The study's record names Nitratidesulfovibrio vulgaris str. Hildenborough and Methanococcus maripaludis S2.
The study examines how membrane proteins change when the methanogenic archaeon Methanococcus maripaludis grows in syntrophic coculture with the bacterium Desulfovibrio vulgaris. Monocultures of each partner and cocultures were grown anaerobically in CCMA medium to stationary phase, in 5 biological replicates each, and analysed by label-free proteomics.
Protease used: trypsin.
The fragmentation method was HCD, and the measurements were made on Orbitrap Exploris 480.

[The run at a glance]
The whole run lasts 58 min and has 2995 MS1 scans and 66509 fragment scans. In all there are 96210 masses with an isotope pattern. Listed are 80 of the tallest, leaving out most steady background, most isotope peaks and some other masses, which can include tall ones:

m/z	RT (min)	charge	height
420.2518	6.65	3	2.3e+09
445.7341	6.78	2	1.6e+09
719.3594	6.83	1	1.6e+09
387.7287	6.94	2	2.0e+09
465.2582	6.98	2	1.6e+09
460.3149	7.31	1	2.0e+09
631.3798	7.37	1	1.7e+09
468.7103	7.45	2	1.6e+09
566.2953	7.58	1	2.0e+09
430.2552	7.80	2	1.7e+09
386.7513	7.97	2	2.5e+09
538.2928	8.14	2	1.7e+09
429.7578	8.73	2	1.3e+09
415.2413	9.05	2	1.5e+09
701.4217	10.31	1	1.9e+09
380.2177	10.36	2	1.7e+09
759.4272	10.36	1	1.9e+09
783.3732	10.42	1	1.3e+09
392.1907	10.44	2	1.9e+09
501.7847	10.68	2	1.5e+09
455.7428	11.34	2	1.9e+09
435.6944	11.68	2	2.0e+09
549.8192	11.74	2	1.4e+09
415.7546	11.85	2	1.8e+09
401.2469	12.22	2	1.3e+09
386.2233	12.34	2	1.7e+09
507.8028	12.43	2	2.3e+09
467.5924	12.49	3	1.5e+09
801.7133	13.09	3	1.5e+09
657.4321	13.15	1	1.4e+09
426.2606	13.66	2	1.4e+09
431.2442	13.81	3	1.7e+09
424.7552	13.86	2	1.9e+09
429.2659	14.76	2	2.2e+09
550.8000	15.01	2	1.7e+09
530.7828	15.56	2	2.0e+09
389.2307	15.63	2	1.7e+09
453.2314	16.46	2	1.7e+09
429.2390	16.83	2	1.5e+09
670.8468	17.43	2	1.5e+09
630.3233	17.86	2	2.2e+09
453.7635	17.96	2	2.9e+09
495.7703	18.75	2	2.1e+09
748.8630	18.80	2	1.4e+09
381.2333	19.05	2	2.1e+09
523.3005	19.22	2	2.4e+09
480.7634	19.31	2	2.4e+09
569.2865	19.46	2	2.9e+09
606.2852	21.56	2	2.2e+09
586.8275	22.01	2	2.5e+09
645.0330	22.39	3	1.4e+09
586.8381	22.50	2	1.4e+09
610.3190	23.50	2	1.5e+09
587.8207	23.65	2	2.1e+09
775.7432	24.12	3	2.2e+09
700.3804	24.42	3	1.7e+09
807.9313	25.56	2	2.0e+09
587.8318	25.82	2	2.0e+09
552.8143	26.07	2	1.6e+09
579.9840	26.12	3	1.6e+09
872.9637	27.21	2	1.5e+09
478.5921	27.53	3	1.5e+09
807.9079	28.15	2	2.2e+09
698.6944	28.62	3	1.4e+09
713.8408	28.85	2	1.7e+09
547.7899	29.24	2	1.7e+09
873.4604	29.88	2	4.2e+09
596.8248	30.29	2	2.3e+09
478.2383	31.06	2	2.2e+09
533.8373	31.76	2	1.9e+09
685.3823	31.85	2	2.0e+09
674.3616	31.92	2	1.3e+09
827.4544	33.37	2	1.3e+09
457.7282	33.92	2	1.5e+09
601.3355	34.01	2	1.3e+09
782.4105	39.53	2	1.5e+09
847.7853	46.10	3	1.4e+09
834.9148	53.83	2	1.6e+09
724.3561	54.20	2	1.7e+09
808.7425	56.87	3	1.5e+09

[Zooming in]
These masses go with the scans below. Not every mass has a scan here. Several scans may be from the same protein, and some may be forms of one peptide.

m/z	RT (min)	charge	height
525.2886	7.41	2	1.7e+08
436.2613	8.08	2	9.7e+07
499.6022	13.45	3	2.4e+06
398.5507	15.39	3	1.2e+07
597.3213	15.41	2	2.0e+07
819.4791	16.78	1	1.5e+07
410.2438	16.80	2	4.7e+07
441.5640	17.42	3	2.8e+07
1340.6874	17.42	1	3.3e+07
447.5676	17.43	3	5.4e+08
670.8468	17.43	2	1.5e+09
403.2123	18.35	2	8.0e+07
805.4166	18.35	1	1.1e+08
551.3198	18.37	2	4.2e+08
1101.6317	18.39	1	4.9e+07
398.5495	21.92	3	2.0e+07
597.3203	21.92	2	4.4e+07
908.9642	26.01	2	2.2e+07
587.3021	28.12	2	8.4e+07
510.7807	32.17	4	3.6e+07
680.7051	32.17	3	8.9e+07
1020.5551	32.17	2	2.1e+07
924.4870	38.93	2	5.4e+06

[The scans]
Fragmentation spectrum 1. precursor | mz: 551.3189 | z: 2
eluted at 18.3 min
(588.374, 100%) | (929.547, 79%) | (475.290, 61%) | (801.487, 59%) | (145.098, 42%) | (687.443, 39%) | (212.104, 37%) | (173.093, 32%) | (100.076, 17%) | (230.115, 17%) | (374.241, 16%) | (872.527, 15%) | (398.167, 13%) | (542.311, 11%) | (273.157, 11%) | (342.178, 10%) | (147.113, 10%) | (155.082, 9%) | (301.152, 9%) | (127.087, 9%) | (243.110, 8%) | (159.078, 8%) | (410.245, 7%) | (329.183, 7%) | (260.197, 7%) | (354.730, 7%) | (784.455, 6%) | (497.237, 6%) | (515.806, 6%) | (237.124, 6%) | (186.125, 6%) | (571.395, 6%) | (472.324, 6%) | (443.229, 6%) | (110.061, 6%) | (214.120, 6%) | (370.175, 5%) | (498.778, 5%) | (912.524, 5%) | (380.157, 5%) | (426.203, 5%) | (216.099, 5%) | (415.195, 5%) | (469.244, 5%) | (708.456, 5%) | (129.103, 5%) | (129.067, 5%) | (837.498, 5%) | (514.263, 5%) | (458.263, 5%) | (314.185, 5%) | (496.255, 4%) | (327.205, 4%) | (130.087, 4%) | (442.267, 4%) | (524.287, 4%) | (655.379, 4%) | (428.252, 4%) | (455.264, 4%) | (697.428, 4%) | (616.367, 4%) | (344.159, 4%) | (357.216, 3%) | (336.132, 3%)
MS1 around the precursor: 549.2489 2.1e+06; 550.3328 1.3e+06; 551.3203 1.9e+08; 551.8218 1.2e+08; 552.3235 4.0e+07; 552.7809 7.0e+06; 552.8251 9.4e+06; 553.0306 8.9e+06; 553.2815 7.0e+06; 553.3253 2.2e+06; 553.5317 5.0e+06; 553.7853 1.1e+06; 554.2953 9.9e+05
Peaks accounted for:
| m/z | ion |
|---|---|
| 147.113 | y1 |
| 260.197 | y2 |
| 374.241 | y3 |
| 475.290 | y4 |
| 588.374 | y5 |
| 687.443 | y6 |
| 801.487 | y7 |
| 872.527 | y8 |
| 929.547 | y9 |
| 173.093 | b2 |
| 230.115 | b3 |
| 301.152 | b4 |
| 415.195 | b5 |
| 514.263 | b6 |
| 129.103 | y1-H2O |
| 130.087 | y1-NH3 |
| 357.216 | y3-NH3 |
| 458.263 | y4-NH3 |
| 784.455 | y7-NH3 |
| 428.252 | y8-NH3++ |
| 912.524 | y9-NH3 |
| 155.082 | b2-H2O |
| 212.104 | b3-H2O |
| 398.167 | b5-NH3 |
| 496.255 | b6-H2O |
| 497.237 | b6-NH3 |
| 145.098 | a2 |
| 273.157 | a4 |
| 542.311 | precursor-H2O++ |
| 129.067 | internal-GA |
| 159.078 | internal-TG |
| 186.125 | internal-NV-CO |
| 214.120 | internal-NV |
| 216.099 | internal-TN |
| 243.110 | internal-GAN |
| 327.205 | internal-NVI |
| 329.183 | internal-ITN |
| 342.178 | internal-GANV |
| 344.159 | internal-TGAN |
| 442.267 | internal-ITNI |
ID: ATGANVITNIK
Reliability: 99%

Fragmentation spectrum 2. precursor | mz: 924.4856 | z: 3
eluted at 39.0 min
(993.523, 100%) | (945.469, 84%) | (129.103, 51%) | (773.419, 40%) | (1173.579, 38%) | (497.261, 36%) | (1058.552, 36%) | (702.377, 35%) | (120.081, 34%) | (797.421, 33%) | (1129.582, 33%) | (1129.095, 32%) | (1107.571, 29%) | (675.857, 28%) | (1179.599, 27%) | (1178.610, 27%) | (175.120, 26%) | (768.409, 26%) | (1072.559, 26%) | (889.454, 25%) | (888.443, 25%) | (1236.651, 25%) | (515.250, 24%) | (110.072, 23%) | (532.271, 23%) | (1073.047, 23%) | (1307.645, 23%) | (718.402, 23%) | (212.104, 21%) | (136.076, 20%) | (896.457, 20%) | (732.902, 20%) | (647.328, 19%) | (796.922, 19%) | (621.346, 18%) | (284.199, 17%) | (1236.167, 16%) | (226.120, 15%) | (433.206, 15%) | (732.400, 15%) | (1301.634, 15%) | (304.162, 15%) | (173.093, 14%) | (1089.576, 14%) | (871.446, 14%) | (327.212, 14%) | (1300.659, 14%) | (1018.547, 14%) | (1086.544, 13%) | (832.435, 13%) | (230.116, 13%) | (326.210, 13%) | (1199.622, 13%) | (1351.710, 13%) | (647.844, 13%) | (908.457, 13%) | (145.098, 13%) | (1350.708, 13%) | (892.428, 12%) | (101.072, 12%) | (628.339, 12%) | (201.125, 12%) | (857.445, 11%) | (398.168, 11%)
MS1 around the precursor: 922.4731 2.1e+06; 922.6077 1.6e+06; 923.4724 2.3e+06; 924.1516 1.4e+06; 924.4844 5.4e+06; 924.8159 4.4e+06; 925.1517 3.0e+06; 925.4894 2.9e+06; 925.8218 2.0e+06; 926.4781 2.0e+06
Peaks accounted for:
| m/z | ion |
|---|---|
| 175.120 | y1 |
| 304.162 | y2 |
| 433.206 | y3 |
| 532.271 | y4 |
| 702.377 | y6 |
| 773.419 | y7 |
| 888.443 | y8 |
| 945.469 | y9 |
| 1058.552 | y10 |
| 1173.579 | y11 |
| 1301.634 | y12 |
| 908.457 | y17++ |
| 1072.559 | y20++ |
| 1129.095 | y21++ |
| 1178.610 | y22++ |
| 173.093 | b2 |
| 230.116 | b3 |
| 515.250 | y4-NH3 |
| 628.339 | y5-NH3 |
| 212.104 | b3-H2O |
| 398.168 | b5-NH3 |
| 145.098 | a2 |
| 101.072 | immonium Q |
| 889.454 | y8 isotope |
ID: ATGANVITNIKDLSAQDLGDAGLVEER picked at isotope +1
Reliability: 90%

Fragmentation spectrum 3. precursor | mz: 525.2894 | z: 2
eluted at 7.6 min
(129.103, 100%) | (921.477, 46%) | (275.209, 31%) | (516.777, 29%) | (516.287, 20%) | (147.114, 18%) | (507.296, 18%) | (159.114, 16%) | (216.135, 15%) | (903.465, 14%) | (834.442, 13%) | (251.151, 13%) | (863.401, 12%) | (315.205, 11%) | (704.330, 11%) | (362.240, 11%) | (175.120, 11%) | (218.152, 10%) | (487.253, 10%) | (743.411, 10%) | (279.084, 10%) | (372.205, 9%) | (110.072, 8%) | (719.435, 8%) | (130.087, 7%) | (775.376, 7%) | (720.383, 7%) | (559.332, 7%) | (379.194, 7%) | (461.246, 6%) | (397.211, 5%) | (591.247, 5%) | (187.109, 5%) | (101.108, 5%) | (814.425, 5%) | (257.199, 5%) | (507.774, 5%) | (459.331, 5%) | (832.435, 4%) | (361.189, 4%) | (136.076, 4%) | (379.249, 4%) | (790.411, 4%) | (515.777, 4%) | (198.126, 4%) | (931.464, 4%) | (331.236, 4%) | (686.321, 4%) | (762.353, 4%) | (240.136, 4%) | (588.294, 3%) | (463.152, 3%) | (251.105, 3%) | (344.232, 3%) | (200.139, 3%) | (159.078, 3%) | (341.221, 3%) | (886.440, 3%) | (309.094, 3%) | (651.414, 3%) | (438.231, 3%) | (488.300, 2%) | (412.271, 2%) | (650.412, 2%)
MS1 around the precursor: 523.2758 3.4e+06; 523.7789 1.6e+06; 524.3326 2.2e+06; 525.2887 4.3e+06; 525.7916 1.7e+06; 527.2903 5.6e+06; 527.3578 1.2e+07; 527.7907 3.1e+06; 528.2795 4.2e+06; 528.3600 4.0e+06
Peaks accounted for:
| m/z | ion |
|---|---|
| 147.114 | y1 |
| 218.152 | y2 |
| 331.236 | y3 |
| 459.331 | y4 |
| 834.442 | y7 |
| 921.477 | y8 |
| 461.246 | y8++ |
| 216.135 | b2 |
| 591.247 | b5 |
| 832.435 | b7 |
| 903.465 | b8 |
| 129.103 | y1-H2O |
| 130.087 | y1-NH3 |
| 200.139 | y2-H2O |
| 198.126 | b2-H2O |
| 814.425 | b7-H2O |
| 886.440 | b8-NH3 |
| 101.108 | a1 |
| 516.287 | precursor-H2O++ |
| 516.777 | precursor-NH3++ |
| 463.152 | internal-SDME |
ID: KSDMEKLAK
Reliability: 99%

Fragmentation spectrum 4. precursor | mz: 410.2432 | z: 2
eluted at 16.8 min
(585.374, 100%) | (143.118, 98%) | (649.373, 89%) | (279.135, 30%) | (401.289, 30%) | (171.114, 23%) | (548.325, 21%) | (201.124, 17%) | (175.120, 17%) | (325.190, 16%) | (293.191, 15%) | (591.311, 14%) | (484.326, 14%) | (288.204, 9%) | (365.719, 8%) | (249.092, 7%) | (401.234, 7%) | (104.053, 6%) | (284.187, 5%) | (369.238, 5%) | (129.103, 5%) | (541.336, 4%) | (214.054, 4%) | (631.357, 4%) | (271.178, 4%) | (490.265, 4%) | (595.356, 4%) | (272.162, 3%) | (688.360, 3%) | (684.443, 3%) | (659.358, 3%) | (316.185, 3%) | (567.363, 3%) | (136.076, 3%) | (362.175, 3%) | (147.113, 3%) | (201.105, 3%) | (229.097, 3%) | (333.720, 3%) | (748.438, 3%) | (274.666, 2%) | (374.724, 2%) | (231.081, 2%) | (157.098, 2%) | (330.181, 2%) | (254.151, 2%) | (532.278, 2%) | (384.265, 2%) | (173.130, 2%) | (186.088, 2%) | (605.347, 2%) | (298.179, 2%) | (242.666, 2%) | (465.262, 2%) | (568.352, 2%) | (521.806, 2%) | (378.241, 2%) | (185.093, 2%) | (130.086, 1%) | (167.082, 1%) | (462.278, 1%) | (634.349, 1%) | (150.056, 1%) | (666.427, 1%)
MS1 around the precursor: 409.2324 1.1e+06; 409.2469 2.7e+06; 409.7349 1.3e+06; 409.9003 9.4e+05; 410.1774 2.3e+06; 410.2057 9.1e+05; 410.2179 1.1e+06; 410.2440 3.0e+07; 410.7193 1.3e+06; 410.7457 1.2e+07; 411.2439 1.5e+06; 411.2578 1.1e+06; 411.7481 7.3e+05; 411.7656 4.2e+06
Peaks accounted for:
| m/z | ion |
|---|---|
| 175.120 | y1 |
| 288.204 | y2 |
| 401.289 | y3 |
| 548.325 | y4 |
| 274.666 | y4++ |
| 649.373 | y5 |
| 325.190 | y5++ |
| 748.438 | y6 |
| 374.724 | y6++ |
| 171.114 | b2 |
| 272.162 | b3 |
| 532.278 | b5 |
| 271.178 | y2-NH3 |
| 384.265 | y3-NH3 |
| 484.326 | y4-CH4SO |
| 242.666 | y4-CH4SO++ |
| 585.374 | y5-CH4SO |
| 631.357 | y5-H2O |
| 293.191 | y5-CH4SO++ |
| 316.185 | y5-H2O++ |
| 684.443 | y6-CH4SO |
| 365.719 | y6-H2O++ |
| 254.151 | b3-H2O |
| 143.118 | a2 |
| 378.241 | precursor-CH4SO++ |
| 401.234 | precursor-H2O++ |
| 173.130 | internal-VT-CO |
| 201.124 | internal-VT |
| 231.081 | internal-TM[Oxidation]-H2O |
| 249.092 | internal-TM[Oxidation] |
| 362.175 | internal-TM[Oxidation]L |
| 104.053 | immonium M |
ID: AVTM[Oxidation]LIR
Reliability: 99%

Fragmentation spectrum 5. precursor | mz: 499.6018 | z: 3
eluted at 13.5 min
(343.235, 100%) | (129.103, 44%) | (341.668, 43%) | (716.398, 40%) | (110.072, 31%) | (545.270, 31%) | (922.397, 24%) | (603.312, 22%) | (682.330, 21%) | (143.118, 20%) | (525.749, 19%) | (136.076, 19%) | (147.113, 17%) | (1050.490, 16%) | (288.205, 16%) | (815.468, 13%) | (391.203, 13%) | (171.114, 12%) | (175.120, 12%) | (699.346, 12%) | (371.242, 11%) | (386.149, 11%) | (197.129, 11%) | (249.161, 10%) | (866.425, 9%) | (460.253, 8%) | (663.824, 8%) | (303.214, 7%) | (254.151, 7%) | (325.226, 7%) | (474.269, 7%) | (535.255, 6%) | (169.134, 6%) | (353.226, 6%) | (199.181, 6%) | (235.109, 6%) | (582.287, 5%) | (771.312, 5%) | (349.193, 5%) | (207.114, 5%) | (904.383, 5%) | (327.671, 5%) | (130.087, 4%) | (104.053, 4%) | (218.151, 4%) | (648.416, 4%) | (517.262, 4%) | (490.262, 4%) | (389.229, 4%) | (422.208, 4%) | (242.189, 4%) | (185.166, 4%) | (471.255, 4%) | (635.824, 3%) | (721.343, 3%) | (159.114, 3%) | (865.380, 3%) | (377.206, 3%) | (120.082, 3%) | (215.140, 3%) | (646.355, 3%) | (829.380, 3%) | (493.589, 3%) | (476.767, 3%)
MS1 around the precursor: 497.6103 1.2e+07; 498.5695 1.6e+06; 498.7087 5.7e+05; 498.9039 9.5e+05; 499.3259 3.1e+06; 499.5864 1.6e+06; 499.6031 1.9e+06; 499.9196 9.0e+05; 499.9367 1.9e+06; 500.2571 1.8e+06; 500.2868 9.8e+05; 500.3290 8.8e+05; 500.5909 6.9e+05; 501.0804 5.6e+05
Peaks accounted for:
| m/z | ion |
|---|---|
| 175.120 | y1 |
| 474.269 | y4 |
| 603.312 | y5 |
| 716.398 | y6 |
| 815.468 | y7 |
| 476.767 | y8++ |
| 545.270 | b5 |
| 682.330 | b6 |
| 341.668 | b6++ |
| 391.203 | b7++ |
| 110.072 | immonium H |
ID: RGTTEHVIEEVAR
Reliability: 99%

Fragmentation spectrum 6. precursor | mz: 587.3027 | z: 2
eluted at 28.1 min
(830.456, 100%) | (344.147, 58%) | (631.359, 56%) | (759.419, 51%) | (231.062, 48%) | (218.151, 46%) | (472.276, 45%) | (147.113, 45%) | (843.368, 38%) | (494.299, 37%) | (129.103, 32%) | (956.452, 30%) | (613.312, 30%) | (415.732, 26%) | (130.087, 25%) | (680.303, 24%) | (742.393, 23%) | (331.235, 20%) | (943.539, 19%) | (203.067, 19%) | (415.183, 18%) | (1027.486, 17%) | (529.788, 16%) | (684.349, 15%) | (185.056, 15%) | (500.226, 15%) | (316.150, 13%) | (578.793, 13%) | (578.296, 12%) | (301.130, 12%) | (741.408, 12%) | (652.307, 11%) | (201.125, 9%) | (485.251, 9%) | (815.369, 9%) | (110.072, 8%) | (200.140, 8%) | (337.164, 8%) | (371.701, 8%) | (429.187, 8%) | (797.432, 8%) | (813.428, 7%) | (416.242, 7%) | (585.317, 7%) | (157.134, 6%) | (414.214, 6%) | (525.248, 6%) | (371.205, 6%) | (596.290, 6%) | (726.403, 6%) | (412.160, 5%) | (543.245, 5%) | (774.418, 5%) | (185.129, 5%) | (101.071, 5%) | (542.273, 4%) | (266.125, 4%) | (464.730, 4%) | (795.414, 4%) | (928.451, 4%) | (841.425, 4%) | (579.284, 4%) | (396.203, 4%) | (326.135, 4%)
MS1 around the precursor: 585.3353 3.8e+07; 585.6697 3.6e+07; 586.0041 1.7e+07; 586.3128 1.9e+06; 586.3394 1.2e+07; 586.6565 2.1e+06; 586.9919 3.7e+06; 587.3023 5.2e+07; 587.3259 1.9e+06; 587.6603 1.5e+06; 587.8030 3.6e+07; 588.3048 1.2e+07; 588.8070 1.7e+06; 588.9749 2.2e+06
Peaks accounted for:
| m/z | ion |
|---|---|
| 147.113 | y1 |
| 218.151 | y2 |
| 331.235 | y3 |
| 494.299 | y4 |
| 631.359 | y5 |
| 759.419 | y6 |
| 830.456 | y7 |
| 415.732 | y7++ |
| 943.539 | y8 |
| 472.276 | y8++ |
| 529.788 | y9++ |
| 231.062 | b2 |
| 344.147 | b3 |
| 415.183 | b4 |
| 543.245 | b5 |
| 680.303 | b6 |
| 843.368 | b7 |
| 956.452 | b8 |
| 1027.486 | b9 |
| 129.103 | y1-H2O |
| 130.087 | y1-NH3 |
| 200.140 | y2-H2O |
| 201.125 | y2-NH3 |
| 742.393 | y6-NH3 |
| 371.701 | y6-NH3++ |
| 813.428 | y7-NH3 |
| 326.135 | b3-H2O |
| 203.067 | a2 |
| 316.150 | a3 |
| 652.307 | a6 |
| 815.369 | a7 |
| 928.451 | a8 |
| 578.296 | precursor-H2O++ |
| 578.793 | precursor-NH3++ |
| 157.134 | internal-LA-CO |
| 185.129 | internal-LA |
| 266.125 | internal-QH |
| 301.130 | internal-HY |
| 337.164 | internal-AQH |
| 414.214 | internal-HYL |
| 429.187 | internal-QHY |
| 485.251 | internal-HYLA |
| 500.226 | internal-AQHY |
| 542.273 | internal-QHYL |
| 101.071 | immonium Q |
| 110.072 | immonium H |
ID: DDLAQHYLAK
Reliability: 99%

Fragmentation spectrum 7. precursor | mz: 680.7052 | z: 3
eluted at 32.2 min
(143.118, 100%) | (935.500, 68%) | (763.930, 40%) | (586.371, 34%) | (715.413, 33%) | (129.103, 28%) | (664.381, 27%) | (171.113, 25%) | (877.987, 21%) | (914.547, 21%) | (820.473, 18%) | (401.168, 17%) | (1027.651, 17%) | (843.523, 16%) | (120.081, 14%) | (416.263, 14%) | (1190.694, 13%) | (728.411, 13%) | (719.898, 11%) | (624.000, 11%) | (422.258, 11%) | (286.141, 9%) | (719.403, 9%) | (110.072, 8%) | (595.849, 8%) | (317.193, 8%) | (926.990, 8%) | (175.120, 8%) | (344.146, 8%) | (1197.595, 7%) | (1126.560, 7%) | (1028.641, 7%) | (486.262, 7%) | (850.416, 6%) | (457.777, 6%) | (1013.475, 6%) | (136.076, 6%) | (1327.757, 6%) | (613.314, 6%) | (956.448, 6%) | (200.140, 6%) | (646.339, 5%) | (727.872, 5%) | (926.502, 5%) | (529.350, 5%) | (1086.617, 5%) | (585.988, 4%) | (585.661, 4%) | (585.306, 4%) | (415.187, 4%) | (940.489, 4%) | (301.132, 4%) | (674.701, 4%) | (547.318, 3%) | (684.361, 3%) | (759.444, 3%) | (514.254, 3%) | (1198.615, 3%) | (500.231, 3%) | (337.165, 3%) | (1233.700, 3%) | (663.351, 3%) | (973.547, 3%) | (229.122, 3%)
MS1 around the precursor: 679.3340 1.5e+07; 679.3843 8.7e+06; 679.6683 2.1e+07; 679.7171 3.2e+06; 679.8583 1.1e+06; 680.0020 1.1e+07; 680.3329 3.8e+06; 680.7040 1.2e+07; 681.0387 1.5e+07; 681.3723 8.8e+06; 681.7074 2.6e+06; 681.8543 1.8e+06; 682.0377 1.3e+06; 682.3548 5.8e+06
Peaks accounted for:
| m/z | ion |
|---|---|
| 175.120 | y1 |
| 317.193 | y3 |
| 416.263 | y4 |
| 529.350 | y5 |
| 586.371 | y6 |
| 715.413 | y7 |
| 422.258 | y8++ |
| 914.547 | y9 |
| 457.777 | y9++ |
| 1190.694 | y11 |
| 595.849 | y11++ |
| 1327.757 | y12 |
| 664.381 | y12++ |
| 728.411 | y13++ |
| 763.930 | y14++ |
| 820.473 | y15++ |
| 877.987 | y16++ |
| 585.661 | y16+++ |
| 935.500 | y17++ |
| 624.000 | y17+++ |
| 171.113 | b2 |
| 286.141 | b3 |
| 401.168 | b4 |
| 514.254 | b5 |
| 850.416 | b8 |
| 1013.475 | b9 |
| 1126.560 | b10 |
| 1197.595 | b11 |
| 663.351 | b12++ |
| 727.872 | b13++ |
| 719.403 | y13-H2O++ |
| 719.898 | y13-NH3++ |
| 926.502 | y17-H2O++ |
| 926.990 | y17-NH3++ |
| 143.118 | a2 |
| 486.262 | a5 |
| 674.701 | precursor-H2O+++ |
| 200.140 | internal-AK |
| 229.122 | internal-ID |
| 301.132 | internal-HY |
| 337.165 | internal-AQH |
| 344.146 | internal-IDD |
| 415.187 | internal-DDLA |
| 500.231 | internal-AQHY |
| 110.072 | immonium H |
| 136.076 | immonium Y |
ID: GIDDLAQHYLAKEGIVAAR
Reliability: 99%

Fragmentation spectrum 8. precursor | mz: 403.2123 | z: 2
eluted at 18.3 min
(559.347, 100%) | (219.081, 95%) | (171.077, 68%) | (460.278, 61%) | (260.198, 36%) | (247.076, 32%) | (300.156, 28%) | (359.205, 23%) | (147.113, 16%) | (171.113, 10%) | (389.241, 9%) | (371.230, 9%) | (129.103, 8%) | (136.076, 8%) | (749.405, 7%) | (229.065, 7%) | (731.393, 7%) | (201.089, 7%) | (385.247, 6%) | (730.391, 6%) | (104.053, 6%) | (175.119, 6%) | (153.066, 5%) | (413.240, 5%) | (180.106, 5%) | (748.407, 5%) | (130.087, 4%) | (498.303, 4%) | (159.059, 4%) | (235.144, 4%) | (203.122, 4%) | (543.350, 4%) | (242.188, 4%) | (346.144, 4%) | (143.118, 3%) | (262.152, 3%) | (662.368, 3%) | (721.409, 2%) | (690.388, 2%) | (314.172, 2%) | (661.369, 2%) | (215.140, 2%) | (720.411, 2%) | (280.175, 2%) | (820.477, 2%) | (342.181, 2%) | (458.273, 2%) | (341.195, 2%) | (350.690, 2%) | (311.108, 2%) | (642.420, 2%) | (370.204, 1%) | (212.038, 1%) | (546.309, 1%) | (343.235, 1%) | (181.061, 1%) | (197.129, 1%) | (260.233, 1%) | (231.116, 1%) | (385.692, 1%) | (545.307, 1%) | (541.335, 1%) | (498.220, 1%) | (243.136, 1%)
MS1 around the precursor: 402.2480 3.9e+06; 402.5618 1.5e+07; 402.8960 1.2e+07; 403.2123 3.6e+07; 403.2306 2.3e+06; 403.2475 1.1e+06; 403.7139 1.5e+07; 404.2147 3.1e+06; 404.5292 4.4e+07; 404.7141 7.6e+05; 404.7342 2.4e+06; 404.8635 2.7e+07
Peaks accounted for:
| m/z | ion |
|---|---|
| 147.113 | y1 |
| 260.198 | y2 |
| 389.241 | y3 |
| 460.278 | y4 |
| 559.347 | y5 |
| 280.175 | y5++ |
| 690.388 | y6 |
| 247.076 | b2 |
| 346.144 | b3 |
| 129.103 | y1-H2O |
| 130.087 | y1-NH3 |
| 242.188 | y2-H2O |
| 371.230 | y3-H2O |
| 541.335 | y5-H2O |
| 229.065 | b2-H2O |
| 219.081 | a2 |
| 143.118 | internal-VA-CO |
| 171.113 | internal-VA |
| 201.089 | internal-AE |
| 203.122 | internal-MV-CO |
| 215.140 | internal-EI-CO |
| 231.116 | internal-MV |
| 243.136 | internal-EI |
| 300.156 | internal-VAE |
| 314.172 | internal-AEI |
| 413.240 | internal-VAEI |
| 104.053 | immonium M |
ID: DMVAEIK
Reliability: 99%
Probably mixed in: VRLEYSVPSR (3+), giving y1 175.119, y2 262.152, y3 359.205, y4 458.273, b4 498.303, y5 545.307, b5 661.369

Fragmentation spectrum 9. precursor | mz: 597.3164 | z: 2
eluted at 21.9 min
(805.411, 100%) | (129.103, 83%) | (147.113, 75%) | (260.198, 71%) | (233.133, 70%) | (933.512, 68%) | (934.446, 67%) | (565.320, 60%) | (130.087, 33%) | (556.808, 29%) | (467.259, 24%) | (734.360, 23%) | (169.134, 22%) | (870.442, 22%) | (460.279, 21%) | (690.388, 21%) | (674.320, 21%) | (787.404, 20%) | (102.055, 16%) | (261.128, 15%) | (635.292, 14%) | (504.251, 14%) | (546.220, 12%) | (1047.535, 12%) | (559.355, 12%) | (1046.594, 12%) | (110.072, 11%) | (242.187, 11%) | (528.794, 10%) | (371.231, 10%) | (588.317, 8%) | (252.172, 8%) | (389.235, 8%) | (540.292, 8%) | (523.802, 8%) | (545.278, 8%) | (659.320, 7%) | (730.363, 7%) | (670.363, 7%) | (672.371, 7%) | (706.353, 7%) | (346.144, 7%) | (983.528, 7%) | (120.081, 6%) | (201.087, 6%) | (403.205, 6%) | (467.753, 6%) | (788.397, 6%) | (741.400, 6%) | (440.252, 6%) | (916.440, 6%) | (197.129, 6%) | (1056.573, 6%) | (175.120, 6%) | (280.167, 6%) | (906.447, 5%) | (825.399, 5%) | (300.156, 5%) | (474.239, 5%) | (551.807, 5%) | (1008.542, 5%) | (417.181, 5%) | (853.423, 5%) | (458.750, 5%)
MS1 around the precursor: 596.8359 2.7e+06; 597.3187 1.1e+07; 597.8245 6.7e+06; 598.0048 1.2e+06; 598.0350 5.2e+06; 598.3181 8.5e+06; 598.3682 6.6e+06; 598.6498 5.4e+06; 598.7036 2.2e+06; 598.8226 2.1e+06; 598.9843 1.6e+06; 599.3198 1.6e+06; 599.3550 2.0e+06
Relative to scan 8, the neutral mass is about 388.21 Da heavier. Recurring here: scan 8's y1, y2, y4 and y6. Moved by the same mass: scan 8's b2 to 635.292 (b5 here), b3 to 734.360 (b6 here).
Peaks accounted for:
| m/z | ion |
|---|---|
| 147.113 | y1 |
| 260.198 | y2 |
| 460.279 | y4 |
| 690.388 | y6 |
| 805.411 | y7 |
| 933.512 | y8 |
| 467.259 | y8++ |
| 1046.594 | y9 |
| 523.802 | y9++ |
| 261.128 | b2 |
| 504.251 | b4 |
| 635.292 | b5 |
| 734.360 | b6 |
| 403.205 | b7++ |
| 934.446 | b8 |
| 1047.535 | b9 |
| 129.103 | y1-H2O |
| 130.087 | y1-NH3 |
| 242.187 | y2-H2O |
| 371.231 | y3-H2O |
| 672.371 | y6-H2O |
| 787.404 | y7-H2O |
| 458.750 | y8-NH3++ |
| 197.129 | b2-CH4SO |
| 440.252 | b4-CH4SO |
| 670.363 | b6-CH4SO |
| 741.400 | b7-CH4SO |
| 870.442 | b8-CH4SO |
| 983.528 | b9-CH4SO |
| 233.133 | a2 |
| 906.447 | a8 |
| 565.320 | precursor-CH4SO++ |
| 588.317 | precursor-H2O++ |
| 201.087 | internal-AE |
| 300.156 | internal-VAE |
| 346.144 | internal-DMV |
| 417.181 | internal-DMVA |
| 474.239 | internal-KDMV |
| 102.055 | immonium E |
ID: M[Oxidation]LKDMVAEIK
Reliability: 90%

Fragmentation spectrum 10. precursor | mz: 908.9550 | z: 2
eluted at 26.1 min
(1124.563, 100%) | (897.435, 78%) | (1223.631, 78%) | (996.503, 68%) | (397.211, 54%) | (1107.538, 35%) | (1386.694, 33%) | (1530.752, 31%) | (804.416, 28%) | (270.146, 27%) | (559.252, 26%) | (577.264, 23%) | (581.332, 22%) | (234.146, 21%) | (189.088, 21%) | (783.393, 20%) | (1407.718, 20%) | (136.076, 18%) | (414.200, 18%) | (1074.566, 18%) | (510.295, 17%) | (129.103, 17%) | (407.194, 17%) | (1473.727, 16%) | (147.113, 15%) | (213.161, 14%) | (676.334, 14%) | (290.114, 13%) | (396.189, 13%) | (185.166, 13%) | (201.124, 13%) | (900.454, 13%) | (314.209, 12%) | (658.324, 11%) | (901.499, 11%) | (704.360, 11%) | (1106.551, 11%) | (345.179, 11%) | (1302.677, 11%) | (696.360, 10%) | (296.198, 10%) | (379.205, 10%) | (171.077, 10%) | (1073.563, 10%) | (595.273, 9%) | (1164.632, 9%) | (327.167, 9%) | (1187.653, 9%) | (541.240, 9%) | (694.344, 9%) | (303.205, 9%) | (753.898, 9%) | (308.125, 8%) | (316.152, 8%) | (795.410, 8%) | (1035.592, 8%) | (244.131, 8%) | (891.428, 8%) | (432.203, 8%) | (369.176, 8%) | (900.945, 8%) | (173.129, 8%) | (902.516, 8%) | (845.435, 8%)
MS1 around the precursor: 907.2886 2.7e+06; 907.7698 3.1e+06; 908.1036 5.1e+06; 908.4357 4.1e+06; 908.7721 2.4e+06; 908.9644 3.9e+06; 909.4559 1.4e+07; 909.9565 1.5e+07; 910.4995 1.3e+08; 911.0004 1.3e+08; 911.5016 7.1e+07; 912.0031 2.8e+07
Peaks accounted for:
| m/z | ion |
|---|---|
| 147.113 | y1 |
| 901.499 | y8 |
| 316.152 | b3 |
| 129.103 | y1-H2O |
| 369.176 | b4-H2O |
| 201.124 | a2 |
| 900.454 | precursor-NH3++ |
ID: DLSADDLGEAGLVEERK
Reliability: 40%

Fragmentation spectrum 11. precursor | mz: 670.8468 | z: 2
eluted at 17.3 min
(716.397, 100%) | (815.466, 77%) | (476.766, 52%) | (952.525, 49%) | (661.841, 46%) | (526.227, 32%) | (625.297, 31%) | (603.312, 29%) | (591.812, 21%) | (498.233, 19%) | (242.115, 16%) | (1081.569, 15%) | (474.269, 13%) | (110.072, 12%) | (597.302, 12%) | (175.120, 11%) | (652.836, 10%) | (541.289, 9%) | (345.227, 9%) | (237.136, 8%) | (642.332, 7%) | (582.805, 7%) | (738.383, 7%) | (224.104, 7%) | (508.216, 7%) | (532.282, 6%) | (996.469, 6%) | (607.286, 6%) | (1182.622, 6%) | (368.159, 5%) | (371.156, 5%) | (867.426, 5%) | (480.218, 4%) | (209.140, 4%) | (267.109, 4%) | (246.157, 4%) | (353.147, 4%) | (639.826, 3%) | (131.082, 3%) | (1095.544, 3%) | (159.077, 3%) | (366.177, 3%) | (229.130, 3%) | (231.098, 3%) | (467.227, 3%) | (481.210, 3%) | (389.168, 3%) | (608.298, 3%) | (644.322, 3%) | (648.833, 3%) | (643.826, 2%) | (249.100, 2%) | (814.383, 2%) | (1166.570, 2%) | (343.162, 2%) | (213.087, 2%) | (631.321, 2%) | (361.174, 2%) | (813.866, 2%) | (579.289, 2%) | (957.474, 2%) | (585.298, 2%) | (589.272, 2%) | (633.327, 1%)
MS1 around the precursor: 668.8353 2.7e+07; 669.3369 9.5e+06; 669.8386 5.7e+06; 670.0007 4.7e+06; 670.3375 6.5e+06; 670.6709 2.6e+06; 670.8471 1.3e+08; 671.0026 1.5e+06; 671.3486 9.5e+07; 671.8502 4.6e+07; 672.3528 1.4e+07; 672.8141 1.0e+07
Against scan 5, this peptide measures about 156.10 Da lighter. Recurring here: scan 5's y1, y4, y5, y6, y7 and y8++. Shifted by that mass: scan 5's b5 to 389.168 (b4 here), b6 to 526.227 (b5 here).
Peaks accounted for:
| m/z | ion |
|---|---|
| 175.120 | y1 |
| 246.157 | y2 |
| 345.227 | y3 |
| 474.269 | y4 |
| 603.312 | y5 |
| 716.397 | y6 |
| 815.466 | y7 |
| 952.525 | y8 |
| 476.766 | y8++ |
| 1081.569 | y9 |
| 541.289 | y9++ |
| 1182.622 | y10 |
| 591.812 | y10++ |
| 642.332 | y11++ |
| 159.077 | b2 |
| 389.168 | b4 |
| 526.227 | b5 |
| 625.297 | b6 |
| 738.383 | b7 |
| 867.426 | b8 |
| 996.469 | b9 |
| 1095.544 | b10 |
| 1166.570 | b11 |
| 229.130 | y2-NH3 |
| 585.298 | y5-H2O |
| 532.282 | y9-H2O++ |
| 582.805 | y10-H2O++ |
| 633.327 | y11-H2O++ |
| 242.115 | b3-H2O |
| 371.156 | b4-H2O |
| 508.216 | b5-H2O |
| 607.286 | b6-H2O |
| 131.082 | a2 |
| 361.174 | a4 |
| 498.233 | a5 |
| 597.302 | a6 |
| 661.841 | precursor-H2O++ |
| 209.140 | internal-HV-CO |
| 213.087 | internal-TE-H2O |
| 231.098 | internal-TE |
| 237.136 | internal-HV |
| 249.100 | internal-EH-H2O |
| 267.109 | internal-EH |
| 366.177 | internal-EHV |
| 368.159 | internal-TEH |
| 467.227 | internal-TEHV |
| 110.072 | immonium H |
ID: GTTEHVIEEVAR
Reliability: 99%

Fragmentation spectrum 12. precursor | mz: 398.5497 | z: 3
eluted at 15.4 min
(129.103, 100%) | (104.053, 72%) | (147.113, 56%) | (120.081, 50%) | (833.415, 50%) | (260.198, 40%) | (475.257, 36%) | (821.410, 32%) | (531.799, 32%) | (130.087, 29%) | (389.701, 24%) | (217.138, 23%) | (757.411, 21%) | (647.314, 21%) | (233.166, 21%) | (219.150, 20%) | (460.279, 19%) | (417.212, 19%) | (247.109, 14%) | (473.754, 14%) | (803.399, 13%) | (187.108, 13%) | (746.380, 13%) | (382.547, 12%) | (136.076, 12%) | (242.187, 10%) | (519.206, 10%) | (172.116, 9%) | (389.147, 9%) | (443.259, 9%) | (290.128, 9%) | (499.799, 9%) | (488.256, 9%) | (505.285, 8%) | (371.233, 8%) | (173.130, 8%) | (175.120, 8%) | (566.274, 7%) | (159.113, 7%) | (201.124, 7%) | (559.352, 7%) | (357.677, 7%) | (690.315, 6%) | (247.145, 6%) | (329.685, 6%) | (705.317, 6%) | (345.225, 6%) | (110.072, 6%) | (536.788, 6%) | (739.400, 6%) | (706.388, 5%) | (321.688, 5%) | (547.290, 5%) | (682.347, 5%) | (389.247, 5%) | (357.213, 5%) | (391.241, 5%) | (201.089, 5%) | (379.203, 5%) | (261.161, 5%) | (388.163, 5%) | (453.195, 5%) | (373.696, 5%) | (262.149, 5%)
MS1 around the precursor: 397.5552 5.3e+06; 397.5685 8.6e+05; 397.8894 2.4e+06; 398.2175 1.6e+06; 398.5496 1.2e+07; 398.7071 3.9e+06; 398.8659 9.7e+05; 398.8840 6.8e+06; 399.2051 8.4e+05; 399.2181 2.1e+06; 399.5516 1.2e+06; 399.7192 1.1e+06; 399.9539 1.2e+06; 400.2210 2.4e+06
The same neutral mass as scan 9, in a different charge state, but 6 min earlier. A modification may sit on another residue here, which would move the fragments between the two sites. Shared peaks include that scan's y1, y2 and y4.
Peaks accounted for:
| m/z | ion |
|---|---|
| 147.113 | y1 |
| 260.198 | y2 |
| 460.279 | y4 |
| 559.352 | y5 |
| 706.388 | y6 |
| 821.410 | y7 |
| 475.257 | y8++ |
| 531.799 | y9++ |
| 488.256 | b4 |
| 129.103 | y1-H2O |
| 130.087 | y1-NH3 |
| 242.187 | y2-H2O |
| 371.233 | y3-H2O |
| 757.411 | y7-CH4SO |
| 803.399 | y7-H2O |
| 443.259 | y8-CH4SO++ |
| 499.799 | y9-CH4SO++ |
| 217.138 | a2 |
| 357.213 | internal-LKD |
| 104.053 | immonium M |
ID: MLKDM[Oxidation]VAEIK
Reliability: 99%

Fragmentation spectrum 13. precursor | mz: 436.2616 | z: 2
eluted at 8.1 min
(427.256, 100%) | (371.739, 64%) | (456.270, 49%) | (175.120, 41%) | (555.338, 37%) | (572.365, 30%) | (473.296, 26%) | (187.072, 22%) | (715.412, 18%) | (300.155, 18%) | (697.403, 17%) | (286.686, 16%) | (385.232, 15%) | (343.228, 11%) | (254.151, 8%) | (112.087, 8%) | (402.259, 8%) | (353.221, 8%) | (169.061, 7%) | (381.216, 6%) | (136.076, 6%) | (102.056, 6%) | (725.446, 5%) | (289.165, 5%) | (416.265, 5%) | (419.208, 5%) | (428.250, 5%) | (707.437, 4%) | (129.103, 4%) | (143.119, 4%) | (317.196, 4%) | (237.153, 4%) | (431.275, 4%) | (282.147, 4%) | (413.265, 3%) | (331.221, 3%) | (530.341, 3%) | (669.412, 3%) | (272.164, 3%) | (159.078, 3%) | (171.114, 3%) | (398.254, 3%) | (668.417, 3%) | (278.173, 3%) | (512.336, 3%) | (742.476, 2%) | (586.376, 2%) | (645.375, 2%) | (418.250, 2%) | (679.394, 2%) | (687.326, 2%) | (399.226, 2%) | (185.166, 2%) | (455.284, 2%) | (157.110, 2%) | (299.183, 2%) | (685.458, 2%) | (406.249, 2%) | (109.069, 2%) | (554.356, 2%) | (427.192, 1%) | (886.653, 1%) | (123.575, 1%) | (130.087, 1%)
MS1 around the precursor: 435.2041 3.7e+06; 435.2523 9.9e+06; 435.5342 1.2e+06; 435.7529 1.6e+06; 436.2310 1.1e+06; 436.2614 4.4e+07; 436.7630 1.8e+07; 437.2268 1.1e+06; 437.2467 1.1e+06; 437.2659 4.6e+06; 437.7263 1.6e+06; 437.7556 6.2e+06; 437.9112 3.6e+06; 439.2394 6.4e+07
Peaks accounted for:
| m/z | ion |
|---|---|
| 175.120 | y1 |
| 331.221 | y2 |
| 402.259 | y3 |
| 473.296 | y4 |
| 237.153 | y4++ |
| 572.365 | y5 |
| 286.686 | y5++ |
| 343.228 | y6++ |
| 742.476 | y7 |
| 371.739 | y7++ |
| 187.072 | b2 |
| 300.155 | b3 |
| 399.226 | b4 |
| 697.403 | b7 |
| 157.110 | y1-H2O |
| 385.232 | y3-NH3 |
| 455.284 | y4-H2O |
| 456.270 | y4-NH3 |
| 555.338 | y5-NH3 |
| 278.173 | y5-NH3++ |
| 668.417 | y6-NH3 |
| 725.446 | y7-NH3 |
| 169.061 | b2-H2O |
| 282.147 | b3-H2O |
| 381.216 | b4-H2O |
| 679.394 | b7-H2O |
| 102.056 | a1 |
| 159.078 | a2 |
| 272.164 | a3 |
| 669.412 | a7 |
| 427.256 | precursor-H2O++ |
| 143.119 | internal-GI-CO |
| 171.114 | internal-GI |
| 299.183 | internal-AAR |
| 398.254 | internal-VAAR |
| 112.087 | immonium R-NH3 |
ID: EGIVAARR
Reliability: 99%

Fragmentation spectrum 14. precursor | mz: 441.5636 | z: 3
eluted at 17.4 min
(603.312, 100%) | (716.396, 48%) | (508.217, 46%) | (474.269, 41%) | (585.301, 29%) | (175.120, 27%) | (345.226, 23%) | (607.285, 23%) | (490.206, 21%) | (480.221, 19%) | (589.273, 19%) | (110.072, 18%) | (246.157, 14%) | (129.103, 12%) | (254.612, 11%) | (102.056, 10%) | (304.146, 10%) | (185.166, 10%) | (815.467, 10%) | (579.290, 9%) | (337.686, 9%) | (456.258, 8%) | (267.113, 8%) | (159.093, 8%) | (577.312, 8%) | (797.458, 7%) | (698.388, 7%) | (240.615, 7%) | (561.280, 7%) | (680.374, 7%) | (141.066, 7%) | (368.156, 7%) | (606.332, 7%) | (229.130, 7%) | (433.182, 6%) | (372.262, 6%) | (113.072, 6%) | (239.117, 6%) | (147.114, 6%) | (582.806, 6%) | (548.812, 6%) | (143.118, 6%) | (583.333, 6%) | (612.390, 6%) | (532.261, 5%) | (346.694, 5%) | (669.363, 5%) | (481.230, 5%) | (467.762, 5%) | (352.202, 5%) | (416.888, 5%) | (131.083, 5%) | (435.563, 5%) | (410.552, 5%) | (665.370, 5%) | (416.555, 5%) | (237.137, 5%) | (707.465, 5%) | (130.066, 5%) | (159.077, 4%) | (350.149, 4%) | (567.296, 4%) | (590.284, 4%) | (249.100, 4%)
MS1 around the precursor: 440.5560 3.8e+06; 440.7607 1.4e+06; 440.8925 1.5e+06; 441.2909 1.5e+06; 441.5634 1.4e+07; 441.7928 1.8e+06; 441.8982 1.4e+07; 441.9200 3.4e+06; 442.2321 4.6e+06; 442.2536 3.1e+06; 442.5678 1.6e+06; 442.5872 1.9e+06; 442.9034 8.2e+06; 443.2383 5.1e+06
Compared with scan 11, this peptide measures about 18.01 Da lighter. The peaks in common include scan 11's b2, y1, y2, y3, y4, y5, y6 and y7. Moved by the same mass, divided by the ion's charge: that scan's b5 to 508.217, b6 to 607.285, y10++ to 582.806.
Peaks accounted for:
| m/z | ion |
|---|---|
| 175.120 | y1 |
| 246.157 | y2 |
| 345.226 | y3 |
| 474.269 | y4 |
| 603.312 | y5 |
| 716.396 | y6 |
| 815.467 | y7 |
| 582.806 | y10++ |
| 159.077 | b2 |
| 508.217 | b5 |
| 254.612 | b5++ |
| 607.285 | b6 |
| 304.146 | b6++ |
| 229.130 | y2-NH3 |
| 456.258 | y4-H2O |
| 585.301 | y5-H2O |
| 698.388 | y6-H2O |
| 797.458 | y7-H2O |
| 467.762 | y8-H2O++ |
| 141.066 | b2-H2O |
| 490.206 | b5-H2O |
| 589.273 | b6-H2O |
| 131.083 | a2 |
| 480.221 | a5 |
| 579.290 | a6 |
| 435.563 | precursor-H2O+++ |
| 237.137 | internal-HV |
| 350.149 | internal-T[Dehydrated]EH |
| 102.056 | immonium E |
| 110.072 | immonium H |
ID: GTT[Dehydrated]EHVIEEVAR
Reliability: 55%
Could also be: GTTE[Dehydrated]HVIEEVAR - 20%

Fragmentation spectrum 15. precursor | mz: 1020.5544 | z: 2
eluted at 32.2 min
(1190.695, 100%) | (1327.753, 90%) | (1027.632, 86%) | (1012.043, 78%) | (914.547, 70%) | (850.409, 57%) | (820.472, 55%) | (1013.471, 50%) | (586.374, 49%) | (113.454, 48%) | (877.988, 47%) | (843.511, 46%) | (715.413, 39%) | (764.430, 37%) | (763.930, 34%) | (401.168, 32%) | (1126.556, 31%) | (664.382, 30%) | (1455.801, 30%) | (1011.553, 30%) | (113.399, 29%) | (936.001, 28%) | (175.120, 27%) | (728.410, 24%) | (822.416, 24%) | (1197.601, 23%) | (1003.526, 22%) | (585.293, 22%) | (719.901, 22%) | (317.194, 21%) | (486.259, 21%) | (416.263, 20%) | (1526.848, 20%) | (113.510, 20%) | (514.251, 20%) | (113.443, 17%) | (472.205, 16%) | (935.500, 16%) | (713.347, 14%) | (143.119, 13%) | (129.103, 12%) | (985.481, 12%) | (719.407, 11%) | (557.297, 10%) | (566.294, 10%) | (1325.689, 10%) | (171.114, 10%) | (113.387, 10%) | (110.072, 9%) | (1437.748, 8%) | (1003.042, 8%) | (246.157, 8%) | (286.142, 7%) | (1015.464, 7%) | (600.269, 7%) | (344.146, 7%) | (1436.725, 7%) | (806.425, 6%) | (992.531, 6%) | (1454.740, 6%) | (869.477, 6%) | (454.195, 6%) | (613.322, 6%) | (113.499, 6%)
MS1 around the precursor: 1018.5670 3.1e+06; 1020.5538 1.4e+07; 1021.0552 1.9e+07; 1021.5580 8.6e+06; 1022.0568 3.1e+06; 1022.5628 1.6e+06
Same neutral mass as scan 7, in a different charge state and at about the same time. Recurring here: scan 7's y11, y12, y12++, y13++, y14++, y15++, y16++ and y17++.
Peaks accounted for:
| m/z | ion |
|---|---|
| 175.120 | y1 |
| 246.157 | y2 |
| 317.194 | y3 |
| 416.263 | y4 |
| 586.374 | y6 |
| 715.413 | y7 |
| 843.511 | y8 |
| 914.547 | y9 |
| 1027.632 | y10 |
| 1190.695 | y11 |
| 1327.753 | y12 |
| 664.382 | y12++ |
| 1455.801 | y13 |
| 728.410 | y13++ |
| 1526.848 | y14 |
| 763.930 | y14++ |
| 820.472 | y15++ |
| 877.988 | y16++ |
| 935.500 | y17++ |
| 171.114 | b2 |
| 286.142 | b3 |
| 401.168 | b4 |
| 514.251 | b5 |
| 585.293 | b6 |
| 713.347 | b7 |
| 850.409 | b8 |
| 1013.471 | b9 |
| 1126.556 | b10 |
| 1197.601 | b11 |
| 1325.689 | b12 |
| 1454.740 | b13 |
| 719.407 | y13-H2O++ |
| 719.901 | y13-NH3++ |
| 869.477 | y16-NH3++ |
| 1436.725 | b13-H2O |
| 143.119 | a2 |
| 486.259 | a5 |
| 557.297 | a6 |
| 822.416 | a8 |
| 985.481 | a9 |
| 1011.553 | precursor-H2O++ |
| 1012.043 | precursor-NH3++ |
| 344.146 | internal-IDD |
| 110.072 | immonium H |
| 764.430 | y14++ isotope |
| 936.001 | y17++ isotope |
ID: GIDDLAQHYLAKEGIVAAR
Reliability: 99%

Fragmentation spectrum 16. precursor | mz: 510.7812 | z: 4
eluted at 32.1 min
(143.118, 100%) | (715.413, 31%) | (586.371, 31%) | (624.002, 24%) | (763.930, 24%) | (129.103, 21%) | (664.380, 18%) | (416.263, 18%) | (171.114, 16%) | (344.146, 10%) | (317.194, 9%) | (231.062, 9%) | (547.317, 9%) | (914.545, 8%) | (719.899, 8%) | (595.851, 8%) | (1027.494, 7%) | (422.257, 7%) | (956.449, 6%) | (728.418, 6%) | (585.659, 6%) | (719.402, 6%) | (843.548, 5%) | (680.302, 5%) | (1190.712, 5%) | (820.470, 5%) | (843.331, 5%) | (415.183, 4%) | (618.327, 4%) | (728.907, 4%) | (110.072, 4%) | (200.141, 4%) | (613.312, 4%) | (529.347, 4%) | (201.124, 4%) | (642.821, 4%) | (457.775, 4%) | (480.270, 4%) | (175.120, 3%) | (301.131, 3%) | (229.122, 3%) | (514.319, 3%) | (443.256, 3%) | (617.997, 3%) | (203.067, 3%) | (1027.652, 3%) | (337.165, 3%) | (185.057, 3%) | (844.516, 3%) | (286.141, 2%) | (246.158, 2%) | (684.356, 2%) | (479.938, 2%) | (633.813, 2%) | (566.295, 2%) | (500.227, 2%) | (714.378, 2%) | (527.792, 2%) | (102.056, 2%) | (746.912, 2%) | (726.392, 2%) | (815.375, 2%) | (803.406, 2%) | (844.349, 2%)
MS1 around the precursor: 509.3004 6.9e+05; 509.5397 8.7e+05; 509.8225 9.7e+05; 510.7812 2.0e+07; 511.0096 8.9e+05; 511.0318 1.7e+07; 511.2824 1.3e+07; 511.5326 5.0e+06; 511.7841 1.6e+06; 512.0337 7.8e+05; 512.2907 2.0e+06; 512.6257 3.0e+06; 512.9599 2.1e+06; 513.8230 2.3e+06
The same neutral mass as scan 15, in a different charge state and at about the same time. Shared peaks include scan 15's y3, y4, y6, y7, y9, y12++, y14++ and y15++.
Peaks accounted for:
| m/z | ion |
|---|---|
| 175.120 | y1 |
| 246.158 | y2 |
| 317.194 | y3 |
| 416.263 | y4 |
| 529.347 | y5 |
| 586.371 | y6 |
| 715.413 | y7 |
| 422.257 | y8++ |
| 914.545 | y9 |
| 457.775 | y9++ |
| 514.319 | y10++ |
| 595.851 | y11++ |
| 664.380 | y12++ |
| 443.256 | y12+++ |
| 763.930 | y14++ |
| 820.470 | y15++ |
| 547.317 | y15+++ |
| 585.659 | y16+++ |
| 624.002 | y17+++ |
| 171.114 | b2 |
| 286.141 | b3 |
| 719.402 | y13-H2O++ |
| 719.899 | y13-NH3++ |
| 143.118 | a2 |
| 200.141 | internal-AK |
| 203.067 | internal-DD-CO |
| 231.062 | internal-DD |
| 301.131 | internal-HY |
| 337.165 | internal-AQH |
| 344.146 | internal-IDD |
| 415.183 | internal-DDLA |
| 500.227 | internal-AQHY |
| 102.056 | immonium E |
| 110.072 | immonium H |
ID: GIDDLAQHYLAKEGIVAAR
Reliability: 99%

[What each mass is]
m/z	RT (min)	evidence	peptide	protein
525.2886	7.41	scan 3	KSDMEKLAK	groL
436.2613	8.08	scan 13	EGIVAARR	groL
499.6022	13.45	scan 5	RGTTEHVIEEVAR	groL
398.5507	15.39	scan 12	MLKDM[Oxidation]VAEIK	groL
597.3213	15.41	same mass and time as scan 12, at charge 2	MLKDM[Oxidation]VAEIK	groL
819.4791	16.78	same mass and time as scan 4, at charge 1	AVTM[Oxidation]LIR	groL
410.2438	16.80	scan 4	AVTM[Oxidation]LIR	groL
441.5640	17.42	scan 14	GTT[Dehydrated]EHVIEEVAR (uncertain)	groL, if the peptide is right
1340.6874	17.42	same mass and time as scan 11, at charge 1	GTTEHVIEEVAR	groL
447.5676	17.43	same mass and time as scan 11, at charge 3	GTTEHVIEEVAR	groL
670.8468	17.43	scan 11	GTTEHVIEEVAR	groL
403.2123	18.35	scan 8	DMVAEIK	groL
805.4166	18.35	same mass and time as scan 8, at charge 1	DMVAEIK	groL
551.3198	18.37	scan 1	ATGANVITNIK	groL
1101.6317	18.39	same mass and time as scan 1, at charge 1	ATGANVITNIK	groL
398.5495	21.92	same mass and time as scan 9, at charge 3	M[Oxidation]LKDMVAEIK	groL
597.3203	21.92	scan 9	M[Oxidation]LKDMVAEIK	groL
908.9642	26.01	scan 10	DLSADDLGEAGLVEERK (only a guess)	groL, if the peptide is right
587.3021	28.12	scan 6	DDLAQHYLAK	groL
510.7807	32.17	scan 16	GIDDLAQHYLAKEGIVAAR	groL
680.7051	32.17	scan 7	GIDDLAQHYLAKEGIVAAR	groL
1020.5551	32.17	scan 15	GIDDLAQHYLAKEGIVAAR	groL
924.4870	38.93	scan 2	ATGANVITNIKDLSAQDLGDAGLVEER picked at isotope +1	a variant or close relative of groL

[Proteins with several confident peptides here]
- Scans 1, 2, 3, 4, 5, 6, 7, 8, 9, 11, 12, 13, 15 and 16: 11 peptides of Thermosome subunit (groL, A0A2L1CBG1, Methanococcus maripaludis) or of its close relatives. Scans 10 and 14 may belong here too.